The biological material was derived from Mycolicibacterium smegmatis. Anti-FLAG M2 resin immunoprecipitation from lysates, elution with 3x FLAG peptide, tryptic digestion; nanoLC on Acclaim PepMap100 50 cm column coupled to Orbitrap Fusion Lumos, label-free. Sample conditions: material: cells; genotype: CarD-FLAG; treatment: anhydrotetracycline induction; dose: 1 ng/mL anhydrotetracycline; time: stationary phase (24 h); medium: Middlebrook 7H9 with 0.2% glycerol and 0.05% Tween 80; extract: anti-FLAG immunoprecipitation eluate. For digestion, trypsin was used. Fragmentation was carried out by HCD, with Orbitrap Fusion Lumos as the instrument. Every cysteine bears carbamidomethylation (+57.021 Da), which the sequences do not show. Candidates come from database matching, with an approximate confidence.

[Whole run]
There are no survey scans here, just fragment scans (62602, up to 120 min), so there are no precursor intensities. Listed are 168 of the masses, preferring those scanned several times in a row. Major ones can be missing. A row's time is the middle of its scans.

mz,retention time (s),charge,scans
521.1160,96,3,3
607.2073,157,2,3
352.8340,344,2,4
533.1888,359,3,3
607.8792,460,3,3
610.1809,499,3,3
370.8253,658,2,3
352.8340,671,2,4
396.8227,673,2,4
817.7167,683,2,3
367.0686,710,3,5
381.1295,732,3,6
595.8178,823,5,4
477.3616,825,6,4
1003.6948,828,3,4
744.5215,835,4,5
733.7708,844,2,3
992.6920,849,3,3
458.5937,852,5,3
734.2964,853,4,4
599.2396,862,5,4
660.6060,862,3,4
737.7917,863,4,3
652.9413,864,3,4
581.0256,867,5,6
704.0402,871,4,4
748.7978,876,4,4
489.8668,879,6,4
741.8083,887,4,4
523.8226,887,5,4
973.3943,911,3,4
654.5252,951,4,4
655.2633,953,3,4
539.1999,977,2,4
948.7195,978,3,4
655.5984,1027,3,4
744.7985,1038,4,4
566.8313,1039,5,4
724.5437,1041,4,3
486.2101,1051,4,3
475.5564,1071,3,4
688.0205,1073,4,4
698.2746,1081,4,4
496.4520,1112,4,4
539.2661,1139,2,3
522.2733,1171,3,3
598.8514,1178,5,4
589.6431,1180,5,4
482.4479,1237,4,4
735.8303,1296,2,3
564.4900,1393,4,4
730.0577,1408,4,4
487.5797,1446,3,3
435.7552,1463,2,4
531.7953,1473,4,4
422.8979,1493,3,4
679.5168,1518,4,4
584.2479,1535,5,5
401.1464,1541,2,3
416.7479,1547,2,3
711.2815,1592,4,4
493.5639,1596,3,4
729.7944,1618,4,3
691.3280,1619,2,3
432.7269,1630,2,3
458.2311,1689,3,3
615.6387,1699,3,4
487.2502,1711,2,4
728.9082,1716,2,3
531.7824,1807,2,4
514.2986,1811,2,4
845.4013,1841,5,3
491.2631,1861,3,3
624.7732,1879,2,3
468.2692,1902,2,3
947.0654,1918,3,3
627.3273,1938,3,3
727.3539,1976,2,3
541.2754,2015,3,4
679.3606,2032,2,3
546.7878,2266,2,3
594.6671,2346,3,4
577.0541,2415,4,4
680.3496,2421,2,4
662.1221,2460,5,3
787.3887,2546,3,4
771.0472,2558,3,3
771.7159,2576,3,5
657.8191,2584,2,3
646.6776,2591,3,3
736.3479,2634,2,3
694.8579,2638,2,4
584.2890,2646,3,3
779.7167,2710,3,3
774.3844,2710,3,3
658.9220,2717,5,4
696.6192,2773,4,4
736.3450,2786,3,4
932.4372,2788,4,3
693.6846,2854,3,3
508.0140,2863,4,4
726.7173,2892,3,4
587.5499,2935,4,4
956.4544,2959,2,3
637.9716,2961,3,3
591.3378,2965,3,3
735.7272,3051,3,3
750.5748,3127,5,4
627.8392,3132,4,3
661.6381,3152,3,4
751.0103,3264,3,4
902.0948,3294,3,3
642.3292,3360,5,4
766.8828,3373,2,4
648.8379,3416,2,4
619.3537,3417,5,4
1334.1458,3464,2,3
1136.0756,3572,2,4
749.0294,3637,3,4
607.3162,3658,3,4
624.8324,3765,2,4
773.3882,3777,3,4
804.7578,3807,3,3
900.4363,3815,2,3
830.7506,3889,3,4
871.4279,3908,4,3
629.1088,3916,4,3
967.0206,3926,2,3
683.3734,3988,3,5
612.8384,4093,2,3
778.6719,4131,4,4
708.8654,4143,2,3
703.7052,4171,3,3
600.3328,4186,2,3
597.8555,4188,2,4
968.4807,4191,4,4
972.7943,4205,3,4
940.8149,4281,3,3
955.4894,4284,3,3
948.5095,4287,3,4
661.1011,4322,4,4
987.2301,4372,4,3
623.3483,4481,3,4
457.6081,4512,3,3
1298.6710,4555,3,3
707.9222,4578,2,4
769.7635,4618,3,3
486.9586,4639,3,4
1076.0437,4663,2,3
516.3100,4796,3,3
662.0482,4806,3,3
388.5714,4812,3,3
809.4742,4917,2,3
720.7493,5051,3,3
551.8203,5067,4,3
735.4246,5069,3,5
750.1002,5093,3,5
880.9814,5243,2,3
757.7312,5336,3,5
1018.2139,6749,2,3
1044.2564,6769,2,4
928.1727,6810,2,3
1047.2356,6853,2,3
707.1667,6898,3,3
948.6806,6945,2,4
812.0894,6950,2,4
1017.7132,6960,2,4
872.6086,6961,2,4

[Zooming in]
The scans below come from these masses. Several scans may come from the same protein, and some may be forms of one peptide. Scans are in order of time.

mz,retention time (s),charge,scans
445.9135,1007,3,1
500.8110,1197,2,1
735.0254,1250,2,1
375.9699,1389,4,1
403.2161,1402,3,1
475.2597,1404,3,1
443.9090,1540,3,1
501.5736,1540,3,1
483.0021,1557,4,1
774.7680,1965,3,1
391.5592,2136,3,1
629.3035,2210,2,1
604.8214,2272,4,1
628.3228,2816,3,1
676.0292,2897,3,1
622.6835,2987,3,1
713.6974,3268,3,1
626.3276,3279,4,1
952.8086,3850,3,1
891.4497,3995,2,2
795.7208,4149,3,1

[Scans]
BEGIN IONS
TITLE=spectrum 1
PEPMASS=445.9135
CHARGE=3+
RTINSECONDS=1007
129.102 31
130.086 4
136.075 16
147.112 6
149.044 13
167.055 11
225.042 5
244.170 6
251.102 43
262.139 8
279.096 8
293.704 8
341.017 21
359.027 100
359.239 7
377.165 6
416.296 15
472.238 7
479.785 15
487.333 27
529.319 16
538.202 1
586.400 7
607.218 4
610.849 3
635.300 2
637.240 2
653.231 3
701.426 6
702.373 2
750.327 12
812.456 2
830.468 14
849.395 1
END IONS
Peaks accounted for: 147.11 -> y1 | 416.30 -> y3 | 487.33 -> y4 | 244.17 -> y4++ | 586.40 -> y5 | 293.70 -> y5++ | 701.43 -> y6 | 830.47 -> y7 | 479.79 -> y8++ | 529.32 -> y9++ | 610.85 -> y10++ | 279.10 -> b2 | 635.30 -> b5 | 750.33 -> b6 | 849.40 -> b7 | 129.10 -> y1-H2O | 130.09 -> y1-NH3 | 812.46 -> y7-H2O | 251.10 -> a2 | 472.24 -> VKED internal | 136.08 -> imm Y
Match: DYVKEDVAIRK (secure)
From: Small ribosomal subunit protein uS3 (rpsC, A0QSD7)

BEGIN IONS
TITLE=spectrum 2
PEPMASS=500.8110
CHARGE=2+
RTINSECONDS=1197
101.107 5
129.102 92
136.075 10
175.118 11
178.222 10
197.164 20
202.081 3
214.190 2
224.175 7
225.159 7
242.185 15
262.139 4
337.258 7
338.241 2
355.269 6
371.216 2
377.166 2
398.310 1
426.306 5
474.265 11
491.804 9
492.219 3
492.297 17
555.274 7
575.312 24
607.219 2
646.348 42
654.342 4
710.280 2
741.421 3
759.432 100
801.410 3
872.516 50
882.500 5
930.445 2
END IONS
Peaks accounted for: 175.12 -> y1 | 474.27 -> y4 | 575.31 -> y5 | 646.35 -> y6 | 759.43 -> y7 | 872.52 -> y8 | 242.19 -> b2 | 355.27 -> b3 | 426.31 -> b4 | 741.42 -> y7-H2O | 371.22 -> y7-H2O++ | 224.18 -> b2-H2O | 225.16 -> b2-NH3 | 337.26 -> b3-H2O | 338.24 -> b3-NH3 | 101.11 -> a1 | 214.19 -> a2 | 398.31 -> a4 | 491.80 -> precursor-H2O++ | 492.30 -> precursor-NH3++
Match: KLLATGLER (secure)
From: Small ribosomal subunit protein uS3 (rpsC, A0QSD7)

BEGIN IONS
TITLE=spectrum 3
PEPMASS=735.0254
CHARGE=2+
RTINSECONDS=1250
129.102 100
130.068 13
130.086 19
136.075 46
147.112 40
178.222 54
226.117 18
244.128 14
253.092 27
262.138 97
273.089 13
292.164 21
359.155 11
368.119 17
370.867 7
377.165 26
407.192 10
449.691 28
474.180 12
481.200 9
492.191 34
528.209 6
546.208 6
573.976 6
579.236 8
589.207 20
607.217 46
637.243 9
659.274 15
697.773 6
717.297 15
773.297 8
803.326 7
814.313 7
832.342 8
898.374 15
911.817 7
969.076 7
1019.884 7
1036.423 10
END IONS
Peaks accounted for: nothing assigned
Match: unassigned

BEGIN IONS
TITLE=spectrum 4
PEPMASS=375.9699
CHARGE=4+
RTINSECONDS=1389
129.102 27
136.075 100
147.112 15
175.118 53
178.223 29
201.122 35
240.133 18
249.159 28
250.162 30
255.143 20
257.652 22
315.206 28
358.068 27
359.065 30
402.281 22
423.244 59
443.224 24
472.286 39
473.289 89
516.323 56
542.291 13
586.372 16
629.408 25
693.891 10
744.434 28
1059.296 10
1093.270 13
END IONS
Peaks accounted for: 175.12 -> y1 | 402.28 -> y3 | 516.32 -> y4 | 629.41 -> y5 | 315.21 -> y5++ | 744.43 -> y6 | 423.24 -> y7++ | 443.22 -> b4 | 542.29 -> b5
Match: AQKDVLTDLNKVR selected as M+1 (secure)
From: Elongation factor G (fusA, A4ZHU4)

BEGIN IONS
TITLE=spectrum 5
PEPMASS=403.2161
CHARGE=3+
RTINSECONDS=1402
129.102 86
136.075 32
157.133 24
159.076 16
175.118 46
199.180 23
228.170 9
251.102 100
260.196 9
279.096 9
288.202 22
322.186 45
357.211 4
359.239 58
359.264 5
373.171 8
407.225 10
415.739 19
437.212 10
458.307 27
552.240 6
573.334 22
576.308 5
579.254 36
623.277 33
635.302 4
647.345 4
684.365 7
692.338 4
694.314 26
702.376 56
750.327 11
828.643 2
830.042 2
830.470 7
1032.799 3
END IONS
Against scan 1, this peptide measures about 128.09 Da lighter. Recurring here: that scan's b2, b5 and b6. Shifted by that mass: scan 1's y3 to 288.20 (y2 here), y4 to 359.24 (y3 here), y5 to 458.31 (y4 here), y6 to 573.33 (y5 here), y7 to 702.38 (y6 here).
Peaks accounted for: 175.12 -> y1 | 288.20 -> y2 | 359.24 -> y3 | 458.31 -> y4 | 573.33 -> y5 | 702.38 -> y6 | 830.47 -> y7 | 415.74 -> y7++ | 279.10 -> b2 | 635.30 -> b5 | 750.33 -> b6 | 684.37 -> y6-H2O | 407.23 -> y7-NH3++ | 251.10 -> a2 | 228.17 -> VK internal | 357.21 -> VKE internal | 373.17 -> KED internal | 136.08 -> imm Y
Match: DYVKEDVAIR (secure)
From: Small ribosomal subunit protein uS3 (rpsC, A0QSD7)

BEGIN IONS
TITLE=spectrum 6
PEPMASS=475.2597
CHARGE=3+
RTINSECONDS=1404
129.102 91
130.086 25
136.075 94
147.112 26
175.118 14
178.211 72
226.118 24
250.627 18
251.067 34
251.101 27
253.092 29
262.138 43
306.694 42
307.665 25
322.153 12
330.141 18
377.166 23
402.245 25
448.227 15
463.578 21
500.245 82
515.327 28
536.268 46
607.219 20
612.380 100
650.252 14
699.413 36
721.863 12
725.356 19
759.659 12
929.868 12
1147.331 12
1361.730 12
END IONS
Peaks accounted for: 175.12 -> y1 | 402.25 -> y3 | 515.33 -> y4 | 612.38 -> y5 | 306.69 -> y5++ | 699.41 -> y6 | 500.25 -> b4 | 250.63 -> b4++ | 725.36 -> b6
Match: LRDDPQSPLLNR (secure)
From: Peptidoglycan D,D-transpeptidase PbpA (pbpA, A0QNG3)

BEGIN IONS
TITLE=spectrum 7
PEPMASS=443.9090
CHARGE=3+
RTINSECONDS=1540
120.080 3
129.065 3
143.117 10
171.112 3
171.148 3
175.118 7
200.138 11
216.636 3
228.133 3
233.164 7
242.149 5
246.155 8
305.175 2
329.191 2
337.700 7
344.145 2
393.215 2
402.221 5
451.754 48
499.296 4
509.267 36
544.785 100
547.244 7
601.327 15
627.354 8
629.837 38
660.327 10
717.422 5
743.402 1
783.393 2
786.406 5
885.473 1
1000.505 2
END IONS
Peaks accounted for: 175.12 -> y1 | 216.64 -> y3++ | 337.70 -> y5++ | 402.22 -> y6++ | 451.75 -> y7++ | 509.27 -> y8++ | 544.79 -> y9++ | 601.33 -> y10++ | 629.84 -> y11++ | 129.07 -> b2 | 242.15 -> b3 | 786.41 -> y6-NH3 | 393.22 -> y6-H2O++ | 885.47 -> y7-NH3 | 1000.51 -> y8-NH3 | 143.12 -> GI-CO internal | 171.11 -> GI internal | 344.15 -> DVE internal
Match: AGIADVEIERTR (secure)
From: Small ribosomal subunit protein uS3 (rpsC, A0QSD7)

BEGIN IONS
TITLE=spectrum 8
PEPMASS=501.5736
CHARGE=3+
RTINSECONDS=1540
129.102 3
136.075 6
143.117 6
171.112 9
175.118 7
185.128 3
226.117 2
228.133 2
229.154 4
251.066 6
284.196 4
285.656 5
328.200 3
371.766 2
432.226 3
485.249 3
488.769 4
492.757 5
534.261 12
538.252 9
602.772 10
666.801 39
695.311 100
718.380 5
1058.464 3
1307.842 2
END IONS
Peaks accounted for: 175.12 -> y1 | 485.25 -> y3 | 538.25 -> y8++ | 602.77 -> y9++ | 666.80 -> y11++ | 695.31 -> y12++ | 171.11 -> b2 | 228.13 -> b3 | 1058.46 -> y8-NH3 | 143.12 -> a2 | 136.08 -> imm Y
Match: LGGAEMSRSEFYR (secure)
From: Small ribosomal subunit protein uS3 (rpsC, A0QSD7)

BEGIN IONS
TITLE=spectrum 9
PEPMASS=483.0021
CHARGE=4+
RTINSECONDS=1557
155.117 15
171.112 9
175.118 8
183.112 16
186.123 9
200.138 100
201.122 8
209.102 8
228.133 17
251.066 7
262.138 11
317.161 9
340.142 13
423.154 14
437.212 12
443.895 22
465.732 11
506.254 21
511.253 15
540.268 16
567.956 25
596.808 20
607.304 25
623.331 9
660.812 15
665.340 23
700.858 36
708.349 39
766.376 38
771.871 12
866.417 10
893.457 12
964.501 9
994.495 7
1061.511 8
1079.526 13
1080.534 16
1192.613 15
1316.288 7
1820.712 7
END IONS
Peaks accounted for: 175.12 -> y1 | 506.25 -> y4 | 607.30 -> y5 | 708.35 -> y6 | 893.46 -> y8 | 964.50 -> y9 | 1079.53 -> y10 | 540.27 -> y10++ | 1192.61 -> y11 | 596.81 -> y11++ | 665.34 -> y12++ | 443.90 -> y12+++ | 700.86 -> y13++ | 766.38 -> y14++ | 511.25 -> y14+++ | 567.96 -> y16+++ | 228.13 -> b2 | 1061.51 -> y10-H2O | 200.14 -> a2 | 171.11 -> IG internal | 186.12 -> GK internal | 209.10 -> AH internal | 340.14 -> MAH internal | 437.21 -> AHID internal | 1080.53 -> y10 isotope
Match: NIGIMAHIDAGKTTTTER (secure)
From: Elongation factor G (fusA, A4ZHU4)

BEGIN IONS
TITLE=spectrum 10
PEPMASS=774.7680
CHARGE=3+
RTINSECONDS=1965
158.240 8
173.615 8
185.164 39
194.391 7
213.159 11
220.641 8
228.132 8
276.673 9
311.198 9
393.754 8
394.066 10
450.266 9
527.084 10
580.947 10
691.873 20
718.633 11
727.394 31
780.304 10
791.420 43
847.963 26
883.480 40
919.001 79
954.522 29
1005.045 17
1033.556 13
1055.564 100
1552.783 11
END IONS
Peaks accounted for: 691.87 -> y13++ | 727.39 -> y14++ | 791.42 -> y15++ | 847.96 -> y16++ | 883.48 -> y17++ | 919.00 -> y18++ | 954.52 -> y19++ | 1005.05 -> y20++ | 1055.56 -> y21++ | 213.16 -> b2 | 185.16 -> a2
Match: VITTAAALQAGARPQTQLTSAPR (probable)
From: Peptidoglycan D,D-transpeptidase PbpA (pbpA, A0QNG3)

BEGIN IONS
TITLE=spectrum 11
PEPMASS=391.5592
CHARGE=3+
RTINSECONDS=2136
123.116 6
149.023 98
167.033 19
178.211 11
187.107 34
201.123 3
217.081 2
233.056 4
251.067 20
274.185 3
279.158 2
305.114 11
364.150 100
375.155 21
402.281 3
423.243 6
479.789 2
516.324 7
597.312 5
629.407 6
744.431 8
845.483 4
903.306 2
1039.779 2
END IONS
Peaks accounted for: 274.19 -> y2 | 402.28 -> y3 | 516.32 -> y4 | 629.41 -> y5 | 744.43 -> y6 | 845.48 -> y7 | 423.24 -> y7++ | 479.79 -> y8++ | 187.11 -> a2
Match: DVLTDLNKVR (secure)
From: Elongation factor G (fusA, A4ZHU4)

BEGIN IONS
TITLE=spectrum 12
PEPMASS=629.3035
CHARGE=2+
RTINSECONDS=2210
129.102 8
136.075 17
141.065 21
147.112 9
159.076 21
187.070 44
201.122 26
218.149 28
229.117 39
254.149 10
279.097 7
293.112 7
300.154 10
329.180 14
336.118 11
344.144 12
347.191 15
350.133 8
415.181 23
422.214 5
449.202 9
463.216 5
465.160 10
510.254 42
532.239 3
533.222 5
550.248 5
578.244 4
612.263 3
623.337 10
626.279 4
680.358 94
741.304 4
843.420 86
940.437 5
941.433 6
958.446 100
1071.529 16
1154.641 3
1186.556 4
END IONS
Peaks accounted for: 147.11 -> y1 | 218.15 -> y2 | 347.19 -> y3 | 510.25 -> y4 | 623.34 -> y5 | 680.36 -> y6 | 843.42 -> y7 | 422.21 -> y7++ | 958.45 -> y8 | 1071.53 -> y9 | 1186.56 -> y10 | 187.07 -> b2 | 300.15 -> b3 | 415.18 -> b4 | 578.24 -> b5 | 129.10 -> y1-H2O | 201.12 -> y2-NH3 | 329.18 -> y3-H2O | 940.44 -> y8-H2O | 159.08 -> a2 | 550.25 -> a5 | 229.12 -> DI internal | 279.10 -> DY internal | 293.11 -> YE internal | 336.12 -> DYG internal | 344.14 -> DID internal | 449.20 -> IDYG internal | 463.22 -> GLYE internal | 136.08 -> imm Y
Match: ADIDYGLYEAK (secure)
From: Small ribosomal subunit protein uS3 (rpsC, A0QSD7)

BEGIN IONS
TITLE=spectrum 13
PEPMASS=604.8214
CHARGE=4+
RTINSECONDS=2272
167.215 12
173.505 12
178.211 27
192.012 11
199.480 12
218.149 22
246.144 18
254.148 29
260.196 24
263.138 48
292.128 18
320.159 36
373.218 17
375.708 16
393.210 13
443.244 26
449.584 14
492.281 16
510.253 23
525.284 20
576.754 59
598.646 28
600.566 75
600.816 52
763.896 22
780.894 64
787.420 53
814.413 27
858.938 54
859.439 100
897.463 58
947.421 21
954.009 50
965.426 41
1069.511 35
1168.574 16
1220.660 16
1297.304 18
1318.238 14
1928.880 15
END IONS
Peaks accounted for: 218.15 -> y2 | 510.25 -> y4 | 763.90 -> y13++ | 814.41 -> y14++ | 787.42 -> b14++ | 525.28 -> b14+++ | 897.46 -> b16++ | 598.65 -> b16+++ | 954.01 -> b17++ | 600.57 -> precursor-NH3++++ | 600.82 -> precursor-NH3++++ isotope
Match: EGRVPLHTLRADIDYGLYEAK (probable)
From: Small ribosomal subunit protein uS3 (rpsC, A0QSD7)

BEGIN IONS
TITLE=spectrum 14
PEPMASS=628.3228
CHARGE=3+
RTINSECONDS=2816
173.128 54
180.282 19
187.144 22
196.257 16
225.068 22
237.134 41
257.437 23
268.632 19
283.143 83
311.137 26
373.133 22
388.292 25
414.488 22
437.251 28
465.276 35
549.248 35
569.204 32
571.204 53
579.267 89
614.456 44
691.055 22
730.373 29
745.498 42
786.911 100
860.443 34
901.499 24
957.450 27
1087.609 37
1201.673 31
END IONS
Peaks accounted for: 901.50 -> y8 | 1087.61 -> y10 | 786.91 -> y15++ | 860.44 -> y16++ | 311.14 -> b2 | 283.14 -> a2 | 373.13 -> GGEE internal
Match: YFGGEELSVDEIKGAIR (probable)
From: Elongation factor G (fusA, A4ZHU4)

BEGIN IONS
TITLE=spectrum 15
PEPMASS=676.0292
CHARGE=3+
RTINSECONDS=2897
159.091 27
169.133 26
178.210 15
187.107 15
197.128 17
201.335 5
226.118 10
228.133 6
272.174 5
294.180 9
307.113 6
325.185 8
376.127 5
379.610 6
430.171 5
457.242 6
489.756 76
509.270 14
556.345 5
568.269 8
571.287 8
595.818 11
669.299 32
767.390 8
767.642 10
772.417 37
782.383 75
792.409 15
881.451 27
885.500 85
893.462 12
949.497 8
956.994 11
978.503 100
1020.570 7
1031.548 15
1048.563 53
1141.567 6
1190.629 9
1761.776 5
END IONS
Peaks accounted for: 294.18 -> y2 | 509.27 -> y5 | 669.30 -> y6 | 782.38 -> y7 | 881.45 -> y8 | 978.50 -> y9 | 489.76 -> y9++ | 1141.57 -> y10 | 571.29 -> y10++ | 556.35 -> b5 | 772.42 -> b7 | 885.50 -> b8 | 1048.56 -> b9 | 1020.57 -> a9 | 169.13 -> PV-CO internal | 197.13 -> PV internal | 376.13 -> CGSA internal
Match: KLTVNSELYPVLCGSAFK (secure)
From: Elongation factor G (fusA, A4ZHU4)

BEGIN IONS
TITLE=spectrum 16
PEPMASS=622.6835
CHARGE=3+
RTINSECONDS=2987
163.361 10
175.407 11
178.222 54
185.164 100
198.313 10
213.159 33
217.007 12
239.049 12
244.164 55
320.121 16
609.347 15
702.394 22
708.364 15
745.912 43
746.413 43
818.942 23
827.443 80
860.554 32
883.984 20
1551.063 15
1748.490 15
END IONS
Peaks accounted for: 244.16 -> y2 | 609.35 -> y11++ | 702.39 -> y13++ | 745.91 -> y14++ | 827.44 -> y15++ | 883.98 -> y16++ | 213.16 -> b2 | 185.16 -> a2 | 746.41 -> y14++ isotope
Match: VLYSSVNFKDALALTPK (probable)
From: Alcohol dehydrogenase (MSMEG_2079, A0QU52)

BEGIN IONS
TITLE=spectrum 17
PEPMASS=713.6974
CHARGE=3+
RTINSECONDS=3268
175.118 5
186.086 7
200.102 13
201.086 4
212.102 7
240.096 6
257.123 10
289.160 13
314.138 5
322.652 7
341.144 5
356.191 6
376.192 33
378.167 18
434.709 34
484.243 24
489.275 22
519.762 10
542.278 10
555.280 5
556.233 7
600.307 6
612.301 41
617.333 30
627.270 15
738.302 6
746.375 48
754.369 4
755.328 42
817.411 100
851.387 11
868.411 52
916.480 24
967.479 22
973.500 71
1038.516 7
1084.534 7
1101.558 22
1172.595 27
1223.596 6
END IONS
Peaks accounted for: 175.12 -> y1 | 289.16 -> y2 | 376.19 -> y3 | 489.28 -> y4 | 617.33 -> y5 | 746.38 -> y6 | 817.41 -> y7 | 916.48 -> y8 | 973.50 -> y9 | 1101.56 -> y10 | 1172.60 -> y11 | 212.10 -> b2 | 341.14 -> b3 | 556.23 -> b5 | 627.27 -> b6 | 755.33 -> b7 | 868.41 -> b8 | 967.48 -> b9 | 1038.52 -> b10 | 1223.60 -> b12 | 600.31 -> y5-NH3 | 1084.53 -> y10-NH3 | 542.28 -> y10-H2O++ | 738.30 -> b7-NH3 | 851.39 -> b8-NH3 | 186.09 -> QG internal | 200.10 -> QA internal | 201.09 -> AE internal | 257.12 -> AQG internal | 356.19 -> VAQG internal
Match: NPESQAQLVAQGVAEQLSNR (probable); alternatively PNESQAQLVAQGVAEQLSNR (outside chance)
These differ by one swap of neighbours.
From: Small ribosomal subunit protein uS3 (rpsC, A0QSD7)

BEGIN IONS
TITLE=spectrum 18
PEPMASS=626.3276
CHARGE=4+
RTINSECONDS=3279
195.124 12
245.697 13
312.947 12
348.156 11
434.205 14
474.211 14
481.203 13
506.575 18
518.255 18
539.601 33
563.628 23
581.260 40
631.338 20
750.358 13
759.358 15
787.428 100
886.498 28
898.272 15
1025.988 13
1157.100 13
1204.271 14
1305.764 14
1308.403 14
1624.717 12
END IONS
Peaks accounted for: 518.26 -> y4 | 631.34 -> y5 | 787.43 -> y7 | 886.50 -> y8 | 481.20 -> b4 | 474.21 -> b8++ | 581.26 -> b10++ | 759.36 -> b13++ | 506.58 -> b13+++ | 539.60 -> b14+++ | 750.36 -> b13-H2O++
Match: HLDDVTHEVDIKDVVGVIDEVR (probable)
From: Alcohol dehydrogenase (MSMEG_2079, A0QU52)

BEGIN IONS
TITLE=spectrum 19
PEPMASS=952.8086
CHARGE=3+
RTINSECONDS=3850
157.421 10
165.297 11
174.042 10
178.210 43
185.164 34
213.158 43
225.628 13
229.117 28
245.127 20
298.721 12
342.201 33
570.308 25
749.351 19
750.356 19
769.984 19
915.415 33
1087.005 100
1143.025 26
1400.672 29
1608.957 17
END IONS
Peaks accounted for: 1400.67 -> y12 | 915.42 -> y17++ | 1087.01 -> y20++ | 213.16 -> b2 | 1143.03 -> y21-NH3++ | 185.16 -> a2 | 229.12 -> ID internal | 245.13 -> PF internal | 342.20 -> LID internal
Match: VLIDLEPFVGEDGATYEFENKVTGGR selected as M+1 (uncertain)
From: Elongation factor G (fusA, A4ZHU4), if the peptide is right

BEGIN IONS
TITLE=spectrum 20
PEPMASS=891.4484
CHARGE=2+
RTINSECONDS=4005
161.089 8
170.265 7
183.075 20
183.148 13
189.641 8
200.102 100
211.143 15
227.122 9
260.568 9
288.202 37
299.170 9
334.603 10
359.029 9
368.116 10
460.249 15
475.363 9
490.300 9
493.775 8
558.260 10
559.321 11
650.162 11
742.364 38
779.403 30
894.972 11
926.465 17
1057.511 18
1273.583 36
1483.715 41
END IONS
Peaks accounted for: 288.20 -> y2 | 460.25 -> y4 | 559.32 -> y5 | 779.40 -> y7 | 926.47 -> y8 | 1057.51 -> y9 | 1273.58 -> y11 | 1483.72 -> y13 | 742.36 -> y13++ | 200.10 -> b2 | 299.17 -> b3 | 183.08 -> b2-NH3 | 183.15 -> PL-CO internal | 211.14 -> PL internal | 558.26 -> PLSEM internal
Match: AQVPLSEMFGYVGDLR (secure)
From: Elongation factor G (fusA, A4ZHU4)

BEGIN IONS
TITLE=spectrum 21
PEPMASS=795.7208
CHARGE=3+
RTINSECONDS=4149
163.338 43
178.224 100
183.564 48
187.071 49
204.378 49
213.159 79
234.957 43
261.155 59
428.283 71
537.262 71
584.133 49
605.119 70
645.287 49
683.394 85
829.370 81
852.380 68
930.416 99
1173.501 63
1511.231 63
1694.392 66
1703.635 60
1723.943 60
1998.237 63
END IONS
Peaks accounted for: 261.16 -> y2 | 537.26 -> y4 | 829.37 -> y6 | 930.42 -> y7 | 1173.50 -> y10 | 213.16 -> b2 | 683.39 -> b6 | 645.29 -> PFVGED internal
Match: VLIDLEPFVGEDGATYEFENK (probable)
From: Elongation factor G (fusA, A4ZHU4)

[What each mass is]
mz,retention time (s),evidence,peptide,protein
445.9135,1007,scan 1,DYVKEDVAIRK,rpsC
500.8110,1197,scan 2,KLLATGLER,rpsC
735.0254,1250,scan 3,unknown,-
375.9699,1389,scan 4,AQKDVLTDLNKVR selected as M+1,fusA
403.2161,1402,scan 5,DYVKEDVAIR,rpsC
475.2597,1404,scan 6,LRDDPQSPLLNR,pbpA
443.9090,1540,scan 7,AGIADVEIERTR,rpsC
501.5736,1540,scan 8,LGGAEMSRSEFYR,rpsC
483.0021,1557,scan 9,NIGIMAHIDAGKTTTTER,fusA
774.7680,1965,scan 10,VITTAAALQAGARPQTQLTSAPR,pbpA
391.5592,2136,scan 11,DVLTDLNKVR,fusA
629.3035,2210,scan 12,ADIDYGLYEAK,rpsC
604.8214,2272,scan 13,EGRVPLHTLRADIDYGLYEAK,rpsC
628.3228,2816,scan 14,YFGGEELSVDEIKGAIR,fusA
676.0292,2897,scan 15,KLTVNSELYPVLCGSAFK,fusA
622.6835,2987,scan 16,VLYSSVNFKDALALTPK,Alcohol dehydrogenase (A0QU52)
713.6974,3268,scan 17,NPESQAQLVAQGVAEQLSNR,rpsC
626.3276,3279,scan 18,HLDDVTHEVDIKDVVGVIDEVR,Alcohol dehydrogenase (A0QU52)
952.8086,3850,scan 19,VLIDLEPFVGEDGATYEFENKVTGGR selected as M+1 (uncertain),"fusA, if the peptide is right"
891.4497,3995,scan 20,AQVPLSEMFGYVGDLR,fusA
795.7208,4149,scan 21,VLIDLEPFVGEDGATYEFENK,fusA

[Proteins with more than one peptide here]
- Scans 1, 2, 5, 7, 8, 12, 13 and 17: 8 peptides of Small ribosomal subunit protein uS3 (rpsC, A0QSD7). These scans cover residues 30-60, 107-126 and 157-190 of its 275 residues.
- Scans 4, 9, 11, 14, 15, 20 and 21: 7 peptides of Elongation factor G (fusA, A4ZHU4). These scans cover residues 2-32, 234-268, 515-535 and 652-667 of its 701 residues. Scan 19 may belong here too.
- Scans 6 and 10: 2 peptides of Peptidoglycan D,D-transpeptidase PbpA (pbpA, A0QNG3). These scans cover residues 201-212 and 226-248 of its 491 residues.
- Scans 16 and 18: 2 peptides of Alcohol dehydrogenase (MSMEG_2079, A0QU52). These scans cover residues 37-53 and 295-316 of its 332 residues.